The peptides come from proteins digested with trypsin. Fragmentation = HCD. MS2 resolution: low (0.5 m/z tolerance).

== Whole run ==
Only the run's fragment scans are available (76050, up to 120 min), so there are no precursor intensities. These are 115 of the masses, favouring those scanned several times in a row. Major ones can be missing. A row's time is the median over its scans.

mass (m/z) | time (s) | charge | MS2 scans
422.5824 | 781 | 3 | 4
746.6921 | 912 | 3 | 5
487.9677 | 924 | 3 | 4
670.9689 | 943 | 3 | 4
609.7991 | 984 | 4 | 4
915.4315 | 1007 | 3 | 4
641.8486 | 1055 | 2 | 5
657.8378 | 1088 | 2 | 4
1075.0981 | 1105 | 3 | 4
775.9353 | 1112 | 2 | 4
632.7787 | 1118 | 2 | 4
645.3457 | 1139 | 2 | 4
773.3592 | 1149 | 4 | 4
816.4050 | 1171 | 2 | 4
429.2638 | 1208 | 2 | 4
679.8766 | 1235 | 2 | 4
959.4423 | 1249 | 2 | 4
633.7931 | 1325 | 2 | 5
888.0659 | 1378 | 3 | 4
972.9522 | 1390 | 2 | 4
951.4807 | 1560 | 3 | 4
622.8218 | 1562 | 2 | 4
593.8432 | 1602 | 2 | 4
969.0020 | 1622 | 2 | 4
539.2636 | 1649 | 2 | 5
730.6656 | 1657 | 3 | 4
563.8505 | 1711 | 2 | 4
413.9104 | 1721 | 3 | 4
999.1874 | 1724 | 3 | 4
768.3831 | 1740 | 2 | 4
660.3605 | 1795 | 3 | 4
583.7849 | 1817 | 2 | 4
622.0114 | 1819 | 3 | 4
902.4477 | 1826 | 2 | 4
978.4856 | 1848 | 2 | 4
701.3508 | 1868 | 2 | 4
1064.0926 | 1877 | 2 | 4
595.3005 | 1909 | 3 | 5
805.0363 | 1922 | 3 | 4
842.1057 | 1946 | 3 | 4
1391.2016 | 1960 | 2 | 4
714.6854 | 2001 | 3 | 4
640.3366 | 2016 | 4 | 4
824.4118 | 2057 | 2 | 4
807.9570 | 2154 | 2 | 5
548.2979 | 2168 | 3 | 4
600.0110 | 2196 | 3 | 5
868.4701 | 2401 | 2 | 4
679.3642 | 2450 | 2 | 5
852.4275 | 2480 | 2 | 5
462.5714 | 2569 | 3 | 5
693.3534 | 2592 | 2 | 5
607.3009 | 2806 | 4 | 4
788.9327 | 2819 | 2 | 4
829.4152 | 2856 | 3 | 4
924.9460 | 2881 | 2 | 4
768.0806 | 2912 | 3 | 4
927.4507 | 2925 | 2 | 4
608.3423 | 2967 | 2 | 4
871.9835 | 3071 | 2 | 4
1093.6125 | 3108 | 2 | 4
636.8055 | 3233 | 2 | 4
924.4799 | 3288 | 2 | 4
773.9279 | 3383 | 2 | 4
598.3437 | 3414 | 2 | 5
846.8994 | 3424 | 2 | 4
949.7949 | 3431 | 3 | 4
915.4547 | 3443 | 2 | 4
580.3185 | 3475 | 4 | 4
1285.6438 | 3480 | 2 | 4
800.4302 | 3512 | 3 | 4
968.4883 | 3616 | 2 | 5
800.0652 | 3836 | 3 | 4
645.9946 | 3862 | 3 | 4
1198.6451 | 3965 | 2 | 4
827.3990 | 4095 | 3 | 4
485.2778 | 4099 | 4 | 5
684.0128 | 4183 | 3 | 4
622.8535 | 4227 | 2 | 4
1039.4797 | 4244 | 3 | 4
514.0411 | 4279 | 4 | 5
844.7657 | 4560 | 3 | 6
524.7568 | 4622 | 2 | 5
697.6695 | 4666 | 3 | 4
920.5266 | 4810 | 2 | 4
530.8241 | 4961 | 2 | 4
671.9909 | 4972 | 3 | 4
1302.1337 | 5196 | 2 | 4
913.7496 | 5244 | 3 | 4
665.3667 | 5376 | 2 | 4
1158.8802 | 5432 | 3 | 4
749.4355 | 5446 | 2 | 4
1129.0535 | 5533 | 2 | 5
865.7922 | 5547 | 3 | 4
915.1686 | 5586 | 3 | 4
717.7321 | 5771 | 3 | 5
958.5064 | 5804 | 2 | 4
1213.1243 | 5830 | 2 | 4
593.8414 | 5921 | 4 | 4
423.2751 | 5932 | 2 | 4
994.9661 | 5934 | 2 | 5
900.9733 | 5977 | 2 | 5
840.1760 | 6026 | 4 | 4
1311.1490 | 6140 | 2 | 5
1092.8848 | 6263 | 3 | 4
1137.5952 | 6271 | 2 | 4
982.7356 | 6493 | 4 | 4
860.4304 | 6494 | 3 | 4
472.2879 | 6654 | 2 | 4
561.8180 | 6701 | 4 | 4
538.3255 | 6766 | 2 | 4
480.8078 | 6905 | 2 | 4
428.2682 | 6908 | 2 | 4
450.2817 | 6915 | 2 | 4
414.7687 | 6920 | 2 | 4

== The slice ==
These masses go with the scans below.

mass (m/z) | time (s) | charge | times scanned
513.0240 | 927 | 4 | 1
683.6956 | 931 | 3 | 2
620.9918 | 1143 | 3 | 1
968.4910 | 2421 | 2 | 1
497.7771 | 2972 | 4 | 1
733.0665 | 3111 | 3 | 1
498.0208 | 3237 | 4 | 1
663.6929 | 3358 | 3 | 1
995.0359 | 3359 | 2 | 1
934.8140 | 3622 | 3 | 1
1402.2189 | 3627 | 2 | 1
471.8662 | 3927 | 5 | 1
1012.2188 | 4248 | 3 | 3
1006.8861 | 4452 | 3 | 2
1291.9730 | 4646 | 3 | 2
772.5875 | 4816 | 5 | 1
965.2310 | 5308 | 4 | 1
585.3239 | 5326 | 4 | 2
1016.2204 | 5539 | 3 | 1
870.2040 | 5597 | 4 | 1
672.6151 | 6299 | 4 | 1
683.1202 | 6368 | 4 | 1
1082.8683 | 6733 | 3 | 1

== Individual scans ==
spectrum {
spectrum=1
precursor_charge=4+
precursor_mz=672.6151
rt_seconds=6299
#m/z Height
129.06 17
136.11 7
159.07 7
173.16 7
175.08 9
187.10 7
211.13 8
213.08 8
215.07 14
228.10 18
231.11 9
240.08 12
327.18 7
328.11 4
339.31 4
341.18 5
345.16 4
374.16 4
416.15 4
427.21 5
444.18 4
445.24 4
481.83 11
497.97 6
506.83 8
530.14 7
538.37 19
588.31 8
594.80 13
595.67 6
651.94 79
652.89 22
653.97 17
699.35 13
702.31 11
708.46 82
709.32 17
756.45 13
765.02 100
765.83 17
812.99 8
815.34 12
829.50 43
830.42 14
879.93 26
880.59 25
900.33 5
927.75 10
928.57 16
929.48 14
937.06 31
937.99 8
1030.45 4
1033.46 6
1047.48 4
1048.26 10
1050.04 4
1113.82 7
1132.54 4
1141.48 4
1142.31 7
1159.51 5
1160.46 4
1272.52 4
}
Possible identities:
* EKSVEELNTELLNLLREQFNLR, probability 98%
Marked peaks: 765.02: y12 2+ | 708.46: y11 2+ | 651.94: y10 2+ | 829.50: y13 2+ | 937.06: y15 2+ | 879.93: y14 2+ | 538.37: y8 2+ | 594.80: y9 2+ | 699.35: y11-H2O 2+ | 815.34: b7 | 240.08: b2-H2O | 481.83: y7 2+ | 702.31: b6 | 175.08: y1 | 327.18: b3-H2O | 173.16: b3 2+ | 1159.51: b10 | 427.21: b4-NH3 | 339.31: y5 2+ | 1160.46: b10 13C | 1141.48: b10-H2O | 345.16: b3 | 1030.45: b9 | 444.18: b4 | 1272.52: b11

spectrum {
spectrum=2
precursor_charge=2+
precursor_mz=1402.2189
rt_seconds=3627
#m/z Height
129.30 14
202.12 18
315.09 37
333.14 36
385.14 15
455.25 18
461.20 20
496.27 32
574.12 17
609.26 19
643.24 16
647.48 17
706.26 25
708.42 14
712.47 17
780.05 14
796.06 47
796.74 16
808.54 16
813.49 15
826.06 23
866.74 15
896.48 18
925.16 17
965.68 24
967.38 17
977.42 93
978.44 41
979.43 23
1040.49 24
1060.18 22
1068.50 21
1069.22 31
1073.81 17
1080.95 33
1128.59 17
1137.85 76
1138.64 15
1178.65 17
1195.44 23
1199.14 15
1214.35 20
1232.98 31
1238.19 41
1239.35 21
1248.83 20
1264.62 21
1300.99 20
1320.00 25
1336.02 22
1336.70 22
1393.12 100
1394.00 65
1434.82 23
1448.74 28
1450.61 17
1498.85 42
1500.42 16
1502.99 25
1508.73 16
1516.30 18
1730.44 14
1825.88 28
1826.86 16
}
Possible identities:
* SNLVDNTNQVEVLQRDPSSPLYSVK picked at isotope +1, probability 98%
Marked peaks: 1393.12: precursor-H2O 2+ | 977.42: y9 | 1137.85: y20 2+ | 978.44: y9 13C | 315.09: b3 | 333.14: y3 | 1080.95: y19 2+ | 496.27: y4 | 1825.88: b16 | 706.26: y6 | 1068.50: b10-NH3 | 1214.35: b11 | 609.26: y5 | 202.12: b2 | 1128.59: y20-H2O 2+ | 643.24: b6 | 1826.86: b16 13C

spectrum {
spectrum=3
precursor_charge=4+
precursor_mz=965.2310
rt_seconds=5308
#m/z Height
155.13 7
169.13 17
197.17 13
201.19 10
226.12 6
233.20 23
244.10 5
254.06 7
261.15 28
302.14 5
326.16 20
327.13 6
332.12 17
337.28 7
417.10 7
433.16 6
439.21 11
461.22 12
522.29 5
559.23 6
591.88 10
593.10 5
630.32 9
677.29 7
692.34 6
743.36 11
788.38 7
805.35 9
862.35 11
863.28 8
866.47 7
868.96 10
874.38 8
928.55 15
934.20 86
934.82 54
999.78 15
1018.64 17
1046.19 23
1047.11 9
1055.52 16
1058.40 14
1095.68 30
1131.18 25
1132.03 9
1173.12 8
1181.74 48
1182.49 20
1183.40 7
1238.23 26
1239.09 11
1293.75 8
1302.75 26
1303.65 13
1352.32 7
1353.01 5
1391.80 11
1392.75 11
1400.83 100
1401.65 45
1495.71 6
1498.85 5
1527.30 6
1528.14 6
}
Possible identities:
* FLAETDQGPVPVEITAVEDDHVVVDGNHMLAGQNLK, probability 99%
Marked peaks: 1400.83: y26 2+ | 934.20: y26 3+ | 1181.74: y22 2+ | 1095.68: y20 2+ | 261.15: b2 | 1302.75: y24 2+ | 1238.23: y23 2+ or b35 3+ | 1131.18: y21 2+ | 233.20: a2 | 1046.19: y19 2+ | 1182.49: y11 or b22 2+ | 332.12: b3 | 1018.64: y29 3+ | 999.78: y28 3+ | 1058.40: b10 | 461.22: b4 | 862.35: b8 | 1391.80: y26-H2O 2+ | 743.36: y7 | 591.88: y11 2+ | 868.96: y24 3+ | 630.32: y6 | 805.35: b7 | 874.38: y8 | 1293.75: y24-H2O 2+ | 863.28: b8 13C | 677.29: b6 | 866.47: y16 2+ | 1352.32: y25 2+ | 559.23: y5 | 1527.30: y29 2+ | 433.16: a4 | 1495.71: y14 | 1498.85: y28 2+ | 244.10: b2-NH3

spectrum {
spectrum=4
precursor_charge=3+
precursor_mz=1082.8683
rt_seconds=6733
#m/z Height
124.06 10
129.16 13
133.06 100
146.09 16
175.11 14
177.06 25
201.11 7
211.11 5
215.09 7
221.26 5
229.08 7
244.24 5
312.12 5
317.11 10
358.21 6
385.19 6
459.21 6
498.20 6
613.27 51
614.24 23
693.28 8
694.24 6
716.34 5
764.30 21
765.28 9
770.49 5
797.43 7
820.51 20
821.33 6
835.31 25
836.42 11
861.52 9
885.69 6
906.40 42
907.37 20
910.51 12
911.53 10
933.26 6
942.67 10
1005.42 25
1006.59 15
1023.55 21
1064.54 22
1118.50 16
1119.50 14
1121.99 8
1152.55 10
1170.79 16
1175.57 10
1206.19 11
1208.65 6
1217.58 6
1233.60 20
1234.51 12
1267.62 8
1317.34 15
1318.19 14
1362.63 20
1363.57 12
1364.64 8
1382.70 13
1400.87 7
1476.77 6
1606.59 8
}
Possible identities:
* RVEIDPSLLEDDKEMLEDLVAAAFN[Deamidated]DAAR, probability 45%
* RVEIDPSLLEDDKEMLEDLVAAAFNDAAR picked at isotope +1, probability 40%
* another sequence or form, probability 15%
A deamidated peptide is hard to tell from a heavier isotope of the unmodified one.
Marked peaks, assuming the first: 613.27: b5 | 614.24: b5 13C | 1064.54: b18 2+ | 1023.55: b9 | 907.37: y9 | 820.51: b14 2+ | 1170.79: b20 2+ | 175.11: y1 | 1119.50: y11 | 1382.70: b12 | 1363.57: y13 | 910.51: b8 | 1206.19: b21 2+ | 942.67: b16 2+ | 317.11: y3 | 124.06: y2 2+ | 1152.55: b10 | 765.28: y7 | 1267.62: b11 | 797.43: b7 | 229.08: y2-NH3 | 1217.58: y12-NH3 | 385.19: b3 | 498.20: b4 | 1476.77: y14

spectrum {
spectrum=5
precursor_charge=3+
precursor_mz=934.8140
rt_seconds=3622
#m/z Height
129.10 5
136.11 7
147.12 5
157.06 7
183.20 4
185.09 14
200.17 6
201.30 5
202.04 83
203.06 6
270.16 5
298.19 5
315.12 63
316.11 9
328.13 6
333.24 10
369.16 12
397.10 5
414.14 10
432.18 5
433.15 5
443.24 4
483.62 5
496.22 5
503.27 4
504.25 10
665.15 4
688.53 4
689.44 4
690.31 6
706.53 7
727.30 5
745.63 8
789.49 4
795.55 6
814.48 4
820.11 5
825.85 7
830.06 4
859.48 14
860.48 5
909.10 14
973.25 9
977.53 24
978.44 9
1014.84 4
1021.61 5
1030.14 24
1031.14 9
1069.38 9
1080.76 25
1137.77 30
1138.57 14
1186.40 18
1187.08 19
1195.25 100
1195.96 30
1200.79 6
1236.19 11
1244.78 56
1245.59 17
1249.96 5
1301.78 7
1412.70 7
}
Possible identities:
* SNLVDNTNQVEVLQRDPSSPLYSVK, probability 99%
Marked peaks: 1195.25: y21 2+ | 202.04: b2 | 315.12: b3 | 1244.78: y22 2+ | 1137.77: y20 2+ | 1080.76: y19 2+ | 1030.14: y18 2+ | 977.53: y9 | 185.09: b2-NH3 | 859.48: y15 2+ | 909.10: y16 2+ | 414.14: b4 | 333.24: y3 | 978.44: y9 13C | 973.25: y17 2+ | 745.63: y13 2+ | 136.11: immonium Y | 129.10: y1-H2O | 298.19: b3-NH3 | 496.22: y4 | 147.12: y1 | 727.30: b7-NH3

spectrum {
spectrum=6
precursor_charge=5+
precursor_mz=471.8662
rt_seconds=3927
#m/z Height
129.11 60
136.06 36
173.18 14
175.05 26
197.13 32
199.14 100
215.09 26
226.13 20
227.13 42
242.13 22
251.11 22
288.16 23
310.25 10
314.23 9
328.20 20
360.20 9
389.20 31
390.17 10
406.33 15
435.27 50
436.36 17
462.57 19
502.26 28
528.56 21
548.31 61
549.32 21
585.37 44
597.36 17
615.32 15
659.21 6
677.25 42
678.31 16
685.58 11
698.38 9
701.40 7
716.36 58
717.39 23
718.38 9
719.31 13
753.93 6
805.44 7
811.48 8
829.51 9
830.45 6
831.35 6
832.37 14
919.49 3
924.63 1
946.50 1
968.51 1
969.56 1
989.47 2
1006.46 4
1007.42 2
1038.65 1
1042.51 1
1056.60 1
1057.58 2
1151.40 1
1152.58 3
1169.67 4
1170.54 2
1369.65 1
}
Possible identities:
* QLLHLMIHSLYSNKEIFLR, probability 99%
Marked peaks: 548.31: y4 | 435.27: y3 | 585.37: y9 2+ | 677.25: y5 | 136.06: immonium Y | 175.05: y1 | 288.16: y2 | 242.13: b2 | 549.32: y4 13C | 436.36: y3 13C | 678.31: y5 13C | 832.37: b7-NH3 | 719.31: b6-NH3 or b12 2+ | 685.58: y11 2+ | 805.44: y6 | 659.21: y5-H2O | 753.93: y12 2+ | 1169.67: y9 | 1006.46: y8 | 1152.58: y9-NH3 | 919.49: y7 | 1007.42: y8 13C | 1057.58: y17 2+ | 1170.54: y9 13C | 1369.65: y11

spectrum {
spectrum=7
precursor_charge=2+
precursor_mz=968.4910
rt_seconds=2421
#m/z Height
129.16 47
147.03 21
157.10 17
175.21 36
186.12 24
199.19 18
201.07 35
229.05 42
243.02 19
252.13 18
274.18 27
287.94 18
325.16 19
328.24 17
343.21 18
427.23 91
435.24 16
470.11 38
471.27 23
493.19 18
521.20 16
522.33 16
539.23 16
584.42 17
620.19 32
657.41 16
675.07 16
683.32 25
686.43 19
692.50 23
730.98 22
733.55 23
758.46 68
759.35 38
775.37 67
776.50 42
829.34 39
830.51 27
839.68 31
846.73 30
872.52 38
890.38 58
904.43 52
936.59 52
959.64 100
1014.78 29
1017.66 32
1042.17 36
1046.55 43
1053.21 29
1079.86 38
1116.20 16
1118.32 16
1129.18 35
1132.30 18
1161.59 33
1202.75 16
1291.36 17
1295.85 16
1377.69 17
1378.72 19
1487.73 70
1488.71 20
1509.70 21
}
Possible identities:
* RNIYIDDSSGLTPTEVR, probability 90%
Marked peaks: 758.46: b6-NH3 or b14-H2O 2+ | 775.37: b6 | 890.38: b7 | 129.16: a1 | 1046.55: y10 | 776.50: b6 13C | 872.52: y8 | 175.21: y1 | 1161.59: y11 | 274.18: y2 | 686.43: y13-H2O 2+ | 243.02: a2 | 157.10: y1-H2O

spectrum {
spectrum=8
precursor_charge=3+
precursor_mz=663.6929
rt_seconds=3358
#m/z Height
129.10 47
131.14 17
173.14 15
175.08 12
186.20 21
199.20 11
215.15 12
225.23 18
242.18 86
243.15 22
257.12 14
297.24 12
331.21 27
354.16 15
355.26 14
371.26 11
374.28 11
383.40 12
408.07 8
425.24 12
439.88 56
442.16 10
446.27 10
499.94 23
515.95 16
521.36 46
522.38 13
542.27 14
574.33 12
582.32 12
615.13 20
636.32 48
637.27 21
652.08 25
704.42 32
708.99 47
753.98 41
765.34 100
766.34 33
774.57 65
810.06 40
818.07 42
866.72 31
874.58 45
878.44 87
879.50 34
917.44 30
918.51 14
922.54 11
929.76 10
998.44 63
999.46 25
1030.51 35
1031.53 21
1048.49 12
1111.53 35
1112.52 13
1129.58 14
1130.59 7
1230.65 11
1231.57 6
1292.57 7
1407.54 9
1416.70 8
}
Possible identities:
* LQIKVN[Deamidated]DEGIIEDARFK, probability 95%
Marked peaks: 765.34: y6 | 878.44: y7 | 242.18: b2 or b4 2+ | 998.44: b9 | 439.88: y7 2+ | 636.32: y5 | 129.10: y1-H2O | 521.36: y4 | 874.58: y15 2+ | 818.07: y14 2+ | 753.98: y13 2+ | 1111.53: b10 | 879.50: y7 13C | 766.34: y6 13C | 704.42: y12 2+ | 331.21: y8 3+ | 999.46: b9 13C | 499.94: b9 2+ | 637.27: y5 13C | 615.13: b16 3+ | 515.95: y9-H2O 2+ | 522.38: y4 13C | 1112.52: b10 13C | 582.32: b5 | 1048.49: y9 | 383.40: y6 2+ | 1407.54: y12 | 1292.57: y11

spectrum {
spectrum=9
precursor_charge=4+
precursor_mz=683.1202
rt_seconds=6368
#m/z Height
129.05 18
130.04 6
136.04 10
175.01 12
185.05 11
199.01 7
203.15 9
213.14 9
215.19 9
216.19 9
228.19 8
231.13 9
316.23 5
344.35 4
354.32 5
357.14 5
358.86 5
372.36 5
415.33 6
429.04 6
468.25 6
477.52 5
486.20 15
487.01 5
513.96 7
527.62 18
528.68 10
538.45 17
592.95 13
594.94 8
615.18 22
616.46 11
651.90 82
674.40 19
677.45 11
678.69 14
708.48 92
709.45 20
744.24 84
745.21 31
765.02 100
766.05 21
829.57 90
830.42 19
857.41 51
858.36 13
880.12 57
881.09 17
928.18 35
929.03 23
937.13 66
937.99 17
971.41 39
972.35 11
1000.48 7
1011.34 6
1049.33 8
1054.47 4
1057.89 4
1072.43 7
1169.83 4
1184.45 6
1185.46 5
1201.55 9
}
Possible identities:
* EK[Acetyl]SVEELNTELLNLLREQFNLR, probability 25%
* another sequence or form, probability 75%
Marked peaks: 765.02: y12 2+ | 708.48: y11 2+ | 829.57: y13 2+ | 744.24: b6 | 651.90: y10 2+ | 937.13: y15 2+ | 880.12: y14 2+ | 857.41: b7 | 971.41: b8 | 928.18: y15-H2O 2+ | 745.21: b6 13C | 615.18: b5 | 538.45: y8 2+ | 486.20: b4 | 678.69: precursor-H2O 4+ | 858.36: b7 13C | 175.01: y1 | 972.35: b8 13C | 677.45: y5 | 1201.55: b10 | 594.94: y9 2+ | 1072.43: b9 | 1184.45: b10-NH3 | 468.25: b4-H2O | 487.01: b4 13C | 1185.46: b10-NH3 13C | 1057.89: y17 2+ | 1054.47: b9-H2O

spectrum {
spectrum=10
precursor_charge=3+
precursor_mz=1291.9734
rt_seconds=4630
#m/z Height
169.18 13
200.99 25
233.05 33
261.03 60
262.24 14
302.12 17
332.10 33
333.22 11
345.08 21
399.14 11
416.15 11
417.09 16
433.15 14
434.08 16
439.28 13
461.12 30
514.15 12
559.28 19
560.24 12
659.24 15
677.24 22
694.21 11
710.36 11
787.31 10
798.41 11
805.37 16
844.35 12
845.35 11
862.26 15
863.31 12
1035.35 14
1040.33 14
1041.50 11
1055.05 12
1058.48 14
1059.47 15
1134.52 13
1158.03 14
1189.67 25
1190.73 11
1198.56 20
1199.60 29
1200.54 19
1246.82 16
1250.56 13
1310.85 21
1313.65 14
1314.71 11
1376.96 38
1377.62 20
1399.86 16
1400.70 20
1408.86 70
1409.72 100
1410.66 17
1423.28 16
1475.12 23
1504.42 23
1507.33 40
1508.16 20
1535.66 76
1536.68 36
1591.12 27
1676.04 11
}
Possible identities:
* FLAETDQGPVPVEITAVEDDHVVVDGNHM[Oxidation]LAGQNLK, probability 40%
* another sequence or form, probability 60%
Marked peaks: 1535.66: y29 2+ | 1408.86: y26 2+ | 261.03: b2 | 233.05: a2 | 332.10: b3 | 461.12: b4 | 1189.67: y22 2+ | 677.24: b6 | 1310.85: y24 2+ | 1198.56: y11 | 559.28: y5 | 805.37: b7 | 659.24: b6-H2O | 862.26: b8 | 433.15: a4 | 1313.65: y12 | 1058.48: b10 | 1040.33: b10-H2O | 1055.05: b20-H2O 2+ | 514.15: y9 2+ | 844.35: b8-H2O | 1314.71: y12 13C | 1041.50: b10-H2O 13C | 787.31: b7-H2O

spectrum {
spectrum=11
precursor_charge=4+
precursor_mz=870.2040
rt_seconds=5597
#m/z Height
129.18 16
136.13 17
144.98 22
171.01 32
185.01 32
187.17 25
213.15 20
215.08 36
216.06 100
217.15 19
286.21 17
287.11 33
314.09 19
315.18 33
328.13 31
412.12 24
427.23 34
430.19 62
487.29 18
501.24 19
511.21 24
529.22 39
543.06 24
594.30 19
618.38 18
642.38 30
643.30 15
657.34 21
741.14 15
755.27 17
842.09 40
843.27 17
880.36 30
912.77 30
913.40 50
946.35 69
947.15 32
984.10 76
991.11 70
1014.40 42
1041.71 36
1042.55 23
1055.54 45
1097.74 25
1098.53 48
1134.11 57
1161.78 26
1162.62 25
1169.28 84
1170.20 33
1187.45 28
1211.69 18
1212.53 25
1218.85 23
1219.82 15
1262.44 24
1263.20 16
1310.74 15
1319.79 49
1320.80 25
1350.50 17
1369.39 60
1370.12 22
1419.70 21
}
Possible identities:
* SGAVDVIVVDSVAALTPKAEIEGEIGDSHMGLAAR, probability 99%
Marked peaks: 216.06: b3 | 1169.28: y23 2+ | 984.10: y29 3+ | 991.11: y19 2+ | 946.35: y28 3+ | 430.19: y4 or b5 | 1369.39: y27 2+ | 913.40: y27 3+ | 1319.79: y26 2+ | 1098.53: y21 2+ | 1055.54: y31 3+ | 1014.40: y10 | 842.09: y25 3+ | 529.22: b6 | 1041.71: y20 2+ | 315.18: b4 | 880.36: y26 3+ | 642.38: b7 | 1212.53: b13 | 1262.44: y25 2+ | 412.12: b5-H2O | 511.21: b6-H2O | 1218.85: y24 2+ | 144.98: b2 | 657.34: y13 2+ | 501.24: a6 | 618.38: y6 | 487.29: y5 | 755.27: y7 | 643.30: b7 13C | 1310.74: y26-H2O 2+

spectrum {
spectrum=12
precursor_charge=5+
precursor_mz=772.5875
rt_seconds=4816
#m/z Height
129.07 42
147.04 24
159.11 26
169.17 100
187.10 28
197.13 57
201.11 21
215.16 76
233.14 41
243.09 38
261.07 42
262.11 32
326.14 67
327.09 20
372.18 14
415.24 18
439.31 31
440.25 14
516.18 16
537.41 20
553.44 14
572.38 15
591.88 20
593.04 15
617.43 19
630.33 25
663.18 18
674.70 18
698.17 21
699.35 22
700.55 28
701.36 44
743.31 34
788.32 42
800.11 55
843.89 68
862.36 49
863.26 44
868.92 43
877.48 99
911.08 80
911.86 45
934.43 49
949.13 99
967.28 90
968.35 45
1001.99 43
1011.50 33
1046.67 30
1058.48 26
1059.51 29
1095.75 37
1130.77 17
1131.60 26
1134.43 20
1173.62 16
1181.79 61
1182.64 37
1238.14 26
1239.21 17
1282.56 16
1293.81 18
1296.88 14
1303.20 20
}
Possible identities:
* FLAETDQGPVPVEITAVEDDHVVVDGNHMLAGQNLK picked at isotope +1, probability 80%
* another sequence or form, probability 20%
Marked peaks: 949.13: b18 2+ | 967.28: y27 3+ | 1181.79: y22 2+ | 862.36: b8 | 934.43: y26 3+ | 868.92: y24 3+ | 129.07: y1-H2O | 788.32: y22 3+ or b7-NH3 | 261.07: b2 | 233.14: a2 | 1095.75: y20 2+ | 743.31: y7 | 1011.50: y9 | 1238.14: y23 2+ or b35 3+ | 1058.48: b10 | 630.33: y6 | 147.04: y1 | 591.88: y11 2+ | 1293.81: y24-H2O 2+ | 372.18: y7 2+

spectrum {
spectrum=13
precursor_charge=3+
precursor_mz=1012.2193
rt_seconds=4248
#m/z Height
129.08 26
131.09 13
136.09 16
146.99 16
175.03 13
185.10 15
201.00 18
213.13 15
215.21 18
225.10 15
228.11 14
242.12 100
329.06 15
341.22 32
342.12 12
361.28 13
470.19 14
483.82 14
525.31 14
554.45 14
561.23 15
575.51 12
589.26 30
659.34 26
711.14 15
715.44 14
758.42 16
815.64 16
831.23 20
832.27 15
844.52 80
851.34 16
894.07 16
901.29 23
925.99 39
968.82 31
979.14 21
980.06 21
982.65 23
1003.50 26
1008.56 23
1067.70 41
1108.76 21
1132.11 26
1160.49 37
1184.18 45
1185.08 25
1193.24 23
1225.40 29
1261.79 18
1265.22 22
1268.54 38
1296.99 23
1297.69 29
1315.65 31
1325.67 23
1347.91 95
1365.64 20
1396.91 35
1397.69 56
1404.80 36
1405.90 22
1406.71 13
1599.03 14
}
Possible identities:
* IQVTGSEGELGIYPGHAPLLTAIKPGM[Oxidation]IR, probability 98%
Marked peaks: 242.12: b2 | 1347.91: y26 2+ | 844.52: y16 2+ | 1397.69: y27 2+ | 1067.70: y20 2+ or b21 2+ | 925.99: y17 2+ | 1268.54: y24 2+ | 1160.49: y22 2+ | 1396.91: y13 | 341.22: b3 | 589.26: y5 | 1225.40: y23 2+ | 1297.69: y25 2+ | 1132.11: y21 2+ | 901.29: b9 or y8 | 982.65: y18 2+ | 1325.67: y12 | 758.42: y14-H2O 2+ | 136.09: immonium Y | 225.10: b2-NH3 | 715.44: b7 | 175.03: y1

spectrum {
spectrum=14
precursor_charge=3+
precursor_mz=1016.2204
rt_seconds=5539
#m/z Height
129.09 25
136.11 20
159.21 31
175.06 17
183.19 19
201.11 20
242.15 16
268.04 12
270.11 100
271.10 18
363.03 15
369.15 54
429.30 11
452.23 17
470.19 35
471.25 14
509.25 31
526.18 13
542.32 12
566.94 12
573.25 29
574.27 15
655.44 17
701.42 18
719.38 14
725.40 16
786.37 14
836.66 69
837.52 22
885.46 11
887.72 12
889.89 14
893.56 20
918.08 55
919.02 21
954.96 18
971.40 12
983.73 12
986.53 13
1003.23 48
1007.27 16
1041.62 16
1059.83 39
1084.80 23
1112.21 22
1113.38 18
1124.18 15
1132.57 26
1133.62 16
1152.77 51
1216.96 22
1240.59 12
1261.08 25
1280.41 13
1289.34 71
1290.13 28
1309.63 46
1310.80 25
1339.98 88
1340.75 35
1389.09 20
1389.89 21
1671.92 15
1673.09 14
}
Possible identities:
* [Formyl]-IQVTGSEGELGIYPGHAPLLTAIKPGMIR, probability 90%
Marked peaks: 270.11: b2 | 1339.98: y26 2+ | 1289.34: y25 2+ | 836.66: y16 2+ | 918.08: y17 2+ or b18 2+ | 369.15: b3 | 1152.77: y22 2+ | 1003.23: y19 2+ | 1309.63: y12 | 1059.83: y20 2+ | 470.19: b4 | 509.25: b5-H2O | 573.25: y5 | 1310.80: y12 13C | 1261.08: y24 2+ | 1216.96: y23 2+ | 1389.09: y27 2+ | 893.56: y26 3+ | 136.11: immonium Y | 701.42: y6 | 655.44: y12 2+ | 452.23: b4-H2O | 175.06: y1 | 242.15: a2 | 1124.18: y21 2+ | 1671.92: y16 | 471.25: b4 13C | 1673.09: y16 13C | 986.53: y9 | 885.46: y8

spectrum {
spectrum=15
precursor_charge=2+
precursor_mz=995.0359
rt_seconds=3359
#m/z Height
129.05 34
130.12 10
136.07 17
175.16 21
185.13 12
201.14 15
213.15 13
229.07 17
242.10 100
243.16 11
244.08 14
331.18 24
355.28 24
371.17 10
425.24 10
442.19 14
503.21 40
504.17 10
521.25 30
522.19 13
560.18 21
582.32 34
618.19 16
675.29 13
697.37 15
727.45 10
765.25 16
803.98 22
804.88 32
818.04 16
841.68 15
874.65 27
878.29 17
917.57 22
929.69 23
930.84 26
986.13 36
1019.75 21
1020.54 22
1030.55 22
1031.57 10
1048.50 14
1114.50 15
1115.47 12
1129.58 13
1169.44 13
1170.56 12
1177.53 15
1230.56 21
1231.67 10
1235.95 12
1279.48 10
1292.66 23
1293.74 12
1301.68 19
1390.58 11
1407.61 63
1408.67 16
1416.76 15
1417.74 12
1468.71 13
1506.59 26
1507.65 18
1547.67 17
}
Same neutral mass as scan 8, in a different charge state and at about the same time. Shared peaks include that scan's y4, y6, y7, y9, y11, y12, y14 2+ and y15 2+.
Possible identities:
* LQIKVN[Deamidated]DEGIIEDARFK, probability 98%
Marked peaks: 242.10: b2 | 1407.61: y12 | 503.21: y4-H2O | 986.13: precursor-H2O 2+ | 129.05: y1-H2O | 582.32: b5 | 521.25: y4 | 874.65: y15 2+ | 1506.59: y13 | 355.28: b3 | 1292.66: y11 | 1030.55: y9-H2O | 1507.65: y13 13C | 878.29: y7 | 765.25: y6 | 818.04: y14 2+ | 618.19: y5-H2O | 1408.67: y12 13C | 697.37: b6 | 1177.53: y10 | 1048.50: y9 | 1468.71: b13 | 522.19: y4 13C | 1293.74: y11 13C | 1390.58: y12-NH3 | 504.17: y4-H2O 13C | 1031.57: y9-H2O 13C

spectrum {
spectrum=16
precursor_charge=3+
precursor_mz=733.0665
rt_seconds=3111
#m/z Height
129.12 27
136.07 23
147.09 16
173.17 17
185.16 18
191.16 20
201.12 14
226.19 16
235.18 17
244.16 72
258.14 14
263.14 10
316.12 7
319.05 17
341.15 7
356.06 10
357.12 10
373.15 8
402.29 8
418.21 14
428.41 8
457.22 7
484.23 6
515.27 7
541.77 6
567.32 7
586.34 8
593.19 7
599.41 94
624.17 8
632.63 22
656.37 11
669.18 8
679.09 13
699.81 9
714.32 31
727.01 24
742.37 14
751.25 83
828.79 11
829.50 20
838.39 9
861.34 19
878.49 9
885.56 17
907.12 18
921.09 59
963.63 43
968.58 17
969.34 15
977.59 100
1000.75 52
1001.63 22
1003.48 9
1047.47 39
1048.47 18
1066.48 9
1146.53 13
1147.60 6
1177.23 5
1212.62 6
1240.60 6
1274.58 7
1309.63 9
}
Possible identities:
* SILERDVRINSN[Deamidated]EELALPK, probability 60%
* SILERDVRIN[Deamidated]SNEELALPK, probability 35%
The peaks do not settle the modification site.
Marked peaks, assuming the first: 977.59: b17 2+ | 599.41: b5 | 244.16: y2 | 921.09: b16 2+ | 714.32: b6 | 129.12: y1-H2O | 968.58: b17-H2O 2+ | 885.56: b15 2+ | 173.17: a2 | 226.19: y2-H2O | 147.09: y1 | 201.12: b2 | 742.37: y13 2+ | 828.79: b14 2+ | 699.81: b12 2+ | 428.41: y4 | 541.77: b9 2+

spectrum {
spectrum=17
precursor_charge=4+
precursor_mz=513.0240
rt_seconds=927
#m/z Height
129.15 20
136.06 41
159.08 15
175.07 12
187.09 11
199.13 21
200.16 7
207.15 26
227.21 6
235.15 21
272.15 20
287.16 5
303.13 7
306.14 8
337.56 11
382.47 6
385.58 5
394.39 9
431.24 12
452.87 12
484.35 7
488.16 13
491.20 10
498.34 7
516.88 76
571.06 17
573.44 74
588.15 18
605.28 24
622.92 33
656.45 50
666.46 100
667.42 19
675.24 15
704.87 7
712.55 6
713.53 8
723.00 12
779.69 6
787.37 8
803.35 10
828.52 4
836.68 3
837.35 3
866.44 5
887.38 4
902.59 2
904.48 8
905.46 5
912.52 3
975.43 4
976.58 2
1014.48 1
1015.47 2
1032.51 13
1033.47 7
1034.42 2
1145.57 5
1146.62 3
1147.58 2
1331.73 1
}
Possible identities:
* YAAANNLSVIGATKEDKQR, probability 99%
Marked peaks: 666.46: y12 2+ | 516.88: y9 2+ | 573.44: y10 2+ or b12 2+ | 136.06: immonium Y | 622.92: y11 2+ | 207.15: a2 | 605.28: b6 | 235.15: b2 | 588.15: b6-NH3 | 675.24: y5 | 1032.51: y9 | 488.16: y8 2+ | 431.24: y3 | 452.87: b9 2+ or y7 2+ | 723.00: y13 2+ | 175.07: y1 | 803.35: y6 | 491.20: b5 | 904.48: y7 | 306.14: b3 | 787.37: b8-H2O | 303.13: y2 | 1033.47: y9 13C | 905.46: y7 13C | 975.43: y8 | 976.58: y8 13C | 1331.73: y12 | 1014.48: y9-H2O

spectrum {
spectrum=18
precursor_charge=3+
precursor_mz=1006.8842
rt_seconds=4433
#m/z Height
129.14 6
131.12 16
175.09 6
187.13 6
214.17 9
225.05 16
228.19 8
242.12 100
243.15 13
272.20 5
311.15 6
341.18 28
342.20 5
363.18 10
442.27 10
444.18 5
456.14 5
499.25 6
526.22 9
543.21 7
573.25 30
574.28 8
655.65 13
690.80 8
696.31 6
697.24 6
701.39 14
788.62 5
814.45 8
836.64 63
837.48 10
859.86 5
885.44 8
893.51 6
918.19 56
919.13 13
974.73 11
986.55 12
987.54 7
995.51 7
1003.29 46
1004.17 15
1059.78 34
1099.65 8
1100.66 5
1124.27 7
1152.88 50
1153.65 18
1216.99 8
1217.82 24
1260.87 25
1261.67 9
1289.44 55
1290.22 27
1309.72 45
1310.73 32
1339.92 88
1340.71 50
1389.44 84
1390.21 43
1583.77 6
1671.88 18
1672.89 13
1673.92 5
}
Compared with scan 13, this peptide measures about 16.01 Da lighter. The peaks in common include scan 13's b2, b3 and y1. Moved by the same mass, divided by the ion's charge: that scan's y5 to 573.25, y12 to 1309.72, y16 2+ to 836.64, y17 2+ to 918.19, y18 2+ to 974.73.
Possible identities:
* IQVTGSEGELGIYPGHAPLLTAIKPGMIR, probability 99%
Marked peaks: 242.12: b2 | 1339.92: y26 2+ | 1389.44: y27 2+ | 836.64: y16 2+ | 918.19: y17 2+ | 1289.44: y25 2+ | 1152.88: y22 2+ | 1003.29: y19 2+ | 1309.72: y12 | 1059.78: y20 2+ | 1310.73: y12 13C | 573.25: y5 | 341.18: b3 | 1260.87: y24 2+ | 1671.88: y16 | 225.05: b2-NH3 | 701.39: y6 | 655.65: y12 2+ | 1672.89: y16 13C | 986.55: y9 | 974.73: y18 2+ | 442.27: b4 | 214.17: a2 | 1216.99: y23 2+ | 1099.65: y10 | 814.45: y7 | 885.44: y8 | 690.80: y13 2+ | 574.28: y5 13C | 1124.27: y21 2+ | 987.54: y9 13C | 175.09: y1 | 499.25: b5 | 893.51: y26 3+ | 859.86: y25 3+ | 1100.66: y10 13C

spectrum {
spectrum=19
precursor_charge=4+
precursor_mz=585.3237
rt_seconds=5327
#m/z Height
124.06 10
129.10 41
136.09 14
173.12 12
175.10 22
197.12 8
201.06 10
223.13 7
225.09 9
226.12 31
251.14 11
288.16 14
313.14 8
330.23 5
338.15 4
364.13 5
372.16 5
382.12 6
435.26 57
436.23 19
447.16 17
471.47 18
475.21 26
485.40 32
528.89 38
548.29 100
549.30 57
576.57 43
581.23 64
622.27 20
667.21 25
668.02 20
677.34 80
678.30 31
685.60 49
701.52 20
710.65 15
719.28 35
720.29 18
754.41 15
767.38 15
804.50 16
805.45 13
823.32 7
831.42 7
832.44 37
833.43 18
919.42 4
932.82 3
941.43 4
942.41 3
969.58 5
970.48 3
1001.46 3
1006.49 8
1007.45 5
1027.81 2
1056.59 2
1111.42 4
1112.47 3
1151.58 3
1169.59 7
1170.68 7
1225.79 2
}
Compared with scan 6, this peptide measures about 17.03 Da lighter. Recurring here: scan 6's y3, y4, y5, y6, y7, y8, y11 2+ and y12 2+. Moved by the same mass: scan 6's b2 to 225.09.
Possible identities:
* [Gln->pyro-Glu]-QLLHLMIHSLYSNKEIFLR, probability 99%
Marked peaks: 548.29: y4 | 677.34: y5 | 435.26: y3 | 685.60: y11 2+ | 528.89: b9 2+ | 832.44: b7 | 719.28: b6 | 485.40: b8 2+ | 678.30: y5 13C | 475.21: b4 | 667.21: b11 2+ | 175.10: y1 | 701.52: b12-H2O 2+ | 622.27: y15 3+ | 436.23: y3 13C | 833.43: b7 13C | 720.29: b6 13C | 447.16: a4 | 804.50: a7 | 754.41: y12 2+ | 767.38: b13 2+ | 710.65: b12 2+ | 136.09: immonium Y | 288.16: y2 | 805.45: y6 | 225.09: b2 | 1006.49: y8 | 197.12: a2 | 831.42: b14 2+ | 969.58: b8 | 1007.45: y8 13C | 338.15: b3 | 919.42: y7 | 970.48: b8 13C | 1001.46: y16 2+ | 1056.59: b9

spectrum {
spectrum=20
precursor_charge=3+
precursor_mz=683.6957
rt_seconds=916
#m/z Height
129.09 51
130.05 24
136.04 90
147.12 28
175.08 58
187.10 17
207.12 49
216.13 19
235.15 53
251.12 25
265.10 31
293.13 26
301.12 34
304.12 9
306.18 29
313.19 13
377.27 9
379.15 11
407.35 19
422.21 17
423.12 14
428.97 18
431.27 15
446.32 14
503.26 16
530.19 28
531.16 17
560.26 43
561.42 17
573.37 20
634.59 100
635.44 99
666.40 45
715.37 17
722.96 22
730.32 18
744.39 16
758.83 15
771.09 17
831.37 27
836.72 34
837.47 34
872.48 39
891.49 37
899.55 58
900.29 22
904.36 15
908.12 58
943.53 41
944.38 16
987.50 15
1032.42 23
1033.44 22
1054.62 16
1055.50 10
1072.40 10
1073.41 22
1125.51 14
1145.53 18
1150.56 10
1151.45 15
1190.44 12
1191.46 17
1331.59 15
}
Same neutral mass as scan 17, at another charge and at about the same time. Shared peaks include scan 17's b2, b3, y1, y3, y9, y12, y12 2+ and y13 2+.
Possible identities:
* YAAANNLSVIGATKEDKQR, probability 99%
Marked peaks: 136.04: immonium Y | 175.08: y1 | 908.12: y17 2+ | 235.15: b2 | 207.12: a2 | 666.40: y12 2+ | 943.53: y18 2+ | 872.48: y16 2+ | 836.72: y15 2+ | 306.18: b3 | 1032.42: y9 | 722.96: y13 2+ | 573.37: y10 2+ or b12 2+ | 216.13: y3 2+ | 1145.53: b12 or y10 | 771.09: y14-H2O 2+ | 904.36: y7 or b9 | 1331.59: y12 | 431.27: y3 | 377.27: b4

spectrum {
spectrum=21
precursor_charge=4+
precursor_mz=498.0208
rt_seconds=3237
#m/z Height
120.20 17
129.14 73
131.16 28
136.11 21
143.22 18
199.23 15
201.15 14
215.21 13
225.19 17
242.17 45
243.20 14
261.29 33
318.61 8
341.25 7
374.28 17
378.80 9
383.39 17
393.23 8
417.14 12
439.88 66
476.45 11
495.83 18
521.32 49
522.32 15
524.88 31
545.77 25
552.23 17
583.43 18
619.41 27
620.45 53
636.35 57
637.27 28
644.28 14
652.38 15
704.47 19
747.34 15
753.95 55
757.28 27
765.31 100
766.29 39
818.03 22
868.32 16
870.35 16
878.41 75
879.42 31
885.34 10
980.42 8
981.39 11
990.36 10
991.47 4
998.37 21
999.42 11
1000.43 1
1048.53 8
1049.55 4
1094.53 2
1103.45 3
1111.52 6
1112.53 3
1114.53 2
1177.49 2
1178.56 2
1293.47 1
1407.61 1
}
The same neutral mass as scan 8, at another charge, but 2 min earlier. The peaks in common include scan 8's y6 2+, y7, y7 2+, y9, y12, y12 2+, y13 2+ and y14 2+.
Possible identities:
* LQIKVN[Deamidated]DEGIIEDARFK, probability 90%
Marked peaks: 765.31: y6 | 878.41: y7 | 129.14: y1-H2O | 439.88: y7 2+ | 636.35: y5 | 753.95: y13 2+ | 521.32: y4 | 242.17: b2 | 766.29: y6 13C | 261.29: y4 2+ | 524.88: y9 2+ | 879.42: y7 13C | 637.27: y5 13C | 545.77: y14 3+ | 818.03: y14 2+ | 998.37: b9 | 704.47: y12 2+ | 583.43: y15 3+ | 120.20: immonium F | 225.19: b2-NH3 | 383.39: y6 2+ | 522.32: y4 13C | 747.34: y6-H2O | 999.42: b9 13C | 318.61: y5 2+ | 1048.53: y9 | 393.23: y10 3+ | 1111.52: b10 | 1049.55: y9 13C | 1112.53: b10 13C | 1177.49: y10 | 1178.56: y10 13C | 1094.53: b10-NH3 | 1407.61: y12

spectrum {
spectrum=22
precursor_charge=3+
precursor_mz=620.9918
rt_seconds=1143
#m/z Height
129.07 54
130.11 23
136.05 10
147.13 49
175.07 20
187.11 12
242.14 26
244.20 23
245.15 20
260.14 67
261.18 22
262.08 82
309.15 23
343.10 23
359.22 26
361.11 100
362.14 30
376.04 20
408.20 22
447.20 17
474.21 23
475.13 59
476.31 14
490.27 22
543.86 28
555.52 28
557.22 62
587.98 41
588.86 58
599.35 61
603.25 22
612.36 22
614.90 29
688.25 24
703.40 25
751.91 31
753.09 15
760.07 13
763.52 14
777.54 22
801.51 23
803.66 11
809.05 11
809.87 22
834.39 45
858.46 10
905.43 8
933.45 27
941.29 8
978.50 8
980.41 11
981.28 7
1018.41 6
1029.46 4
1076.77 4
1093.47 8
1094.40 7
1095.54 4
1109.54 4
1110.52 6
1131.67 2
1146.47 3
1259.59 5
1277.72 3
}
Possible identities:
* TGTLTEDGLDVM[Oxidation]GVVPLK, probability 95%
Marked peaks: 260.14: y2 or b3 | 129.07: y1-H2O | 147.13: y1 | 543.86: y10 2+ | 555.52: y5 | 242.14: b3-H2O or y2-H2O | 703.40: b14 2+ | 474.21: b5 | 801.51: y15 2+ or b16 2+ | 612.36: y6 | 603.25: b6 | 858.46: y8

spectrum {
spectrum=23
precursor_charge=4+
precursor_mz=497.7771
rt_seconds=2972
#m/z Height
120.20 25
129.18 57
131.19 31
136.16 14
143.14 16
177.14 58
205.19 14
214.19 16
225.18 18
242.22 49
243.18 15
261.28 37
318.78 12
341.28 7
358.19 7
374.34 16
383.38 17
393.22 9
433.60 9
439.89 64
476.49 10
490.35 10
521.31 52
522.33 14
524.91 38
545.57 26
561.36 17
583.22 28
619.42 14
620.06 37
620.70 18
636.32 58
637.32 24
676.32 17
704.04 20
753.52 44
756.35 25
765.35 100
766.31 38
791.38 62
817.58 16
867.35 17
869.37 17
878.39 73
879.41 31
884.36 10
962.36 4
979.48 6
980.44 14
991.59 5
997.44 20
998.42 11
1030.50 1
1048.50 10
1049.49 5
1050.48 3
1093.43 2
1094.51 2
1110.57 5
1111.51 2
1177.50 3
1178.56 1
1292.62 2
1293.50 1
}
Against scan 21, the neutral mass is about 0.97 Da lighter. Recurring here: that scan's y9 2+, y10, y10 3+, y12 2+, y13 2+, y14 2+, y14 3+ and y15 3+.
Possible identities:
* LQIKVNDEGIIEDARFK, probability 99%
Marked peaks: 765.35: y6 | 878.39: y7 | 439.89: y7 2+ | 636.32: y5 | 521.31: y4 | 242.22: b4 2+ or b2 | 753.52: y13 2+ | 524.91: y9 2+ | 766.31: y6 13C | 261.28: y4 2+ | 879.41: y7 13C | 583.22: y15 3+ | 545.57: y14 3+ | 120.20: immonium F | 637.32: y5 13C | 704.04: y12 2+ | 997.44: b9 | 225.18: b2-NH3 | 383.38: y6 2+ | 817.58: y14 2+ | 214.19: a2 | 522.33: y4 13C | 980.44: b9-NH3 | 318.78: y5 2+ | 998.42: b9 13C | 1048.50: y9 | 490.35: b9-H2O 2+ | 393.22: y10 3+ | 979.48: b9-H2O | 1049.49: y9 13C | 991.59: y8 | 1110.57: b10 | 1177.50: y10 | 1111.51: b10 13C | 1292.62: y11 | 1293.50: y11 13C | 1030.50: y9-H2O | 1178.56: y10 13C

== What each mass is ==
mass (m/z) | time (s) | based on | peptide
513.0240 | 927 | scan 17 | YAAANNLSVIGATKEDKQR
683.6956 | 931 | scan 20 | YAAANNLSVIGATKEDKQR
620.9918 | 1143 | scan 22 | TGTLTEDGLDVM[Oxidation]GVVPLK
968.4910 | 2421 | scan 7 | RNIYIDDSSGLTPTEVR
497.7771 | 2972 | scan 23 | LQIKVNDEGIIEDARFK
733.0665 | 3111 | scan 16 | SILERDVRINSN[Deamidated]EELALPK (site uncertain)
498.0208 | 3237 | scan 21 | LQIKVN[Deamidated]DEGIIEDARFK
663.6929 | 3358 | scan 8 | LQIKVN[Deamidated]DEGIIEDARFK
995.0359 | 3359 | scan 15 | LQIKVN[Deamidated]DEGIIEDARFK
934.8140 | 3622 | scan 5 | SNLVDNTNQVEVLQRDPSSPLYSVK
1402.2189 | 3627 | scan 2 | SNLVDNTNQVEVLQRDPSSPLYSVK picked at isotope +1
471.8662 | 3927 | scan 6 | QLLHLMIHSLYSNKEIFLR
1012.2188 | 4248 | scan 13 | IQVTGSEGELGIYPGHAPLLTAIKPGM[Oxidation]IR
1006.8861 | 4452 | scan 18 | IQVTGSEGELGIYPGHAPLLTAIKPGMIR
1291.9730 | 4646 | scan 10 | FLAETDQGPVPVEITAVEDDHVVVDGNHM[Oxidation]LAGQNLK (only a guess)
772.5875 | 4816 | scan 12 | FLAETDQGPVPVEITAVEDDHVVVDGNHMLAGQNLK picked at isotope +1 (uncertain)
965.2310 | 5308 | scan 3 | FLAETDQGPVPVEITAVEDDHVVVDGNHMLAGQNLK
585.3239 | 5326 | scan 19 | [Gln->pyro-Glu]-QLLHLMIHSLYSNKEIFLR
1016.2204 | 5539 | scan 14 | [Formyl]-IQVTGSEGELGIYPGHAPLLTAIKPGMIR
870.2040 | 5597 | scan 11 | SGAVDVIVVDSVAALTPKAEIEGEIGDSHMGLAAR
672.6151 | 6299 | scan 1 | EKSVEELNTELLNLLREQFNLR
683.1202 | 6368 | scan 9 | EK[Acetyl]SVEELNTELLNLLREQFNLR (only a guess)
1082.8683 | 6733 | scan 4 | RVEIDPSLLEDDKEMLEDLVAAAFN[Deamidated]DAAR (uncertain)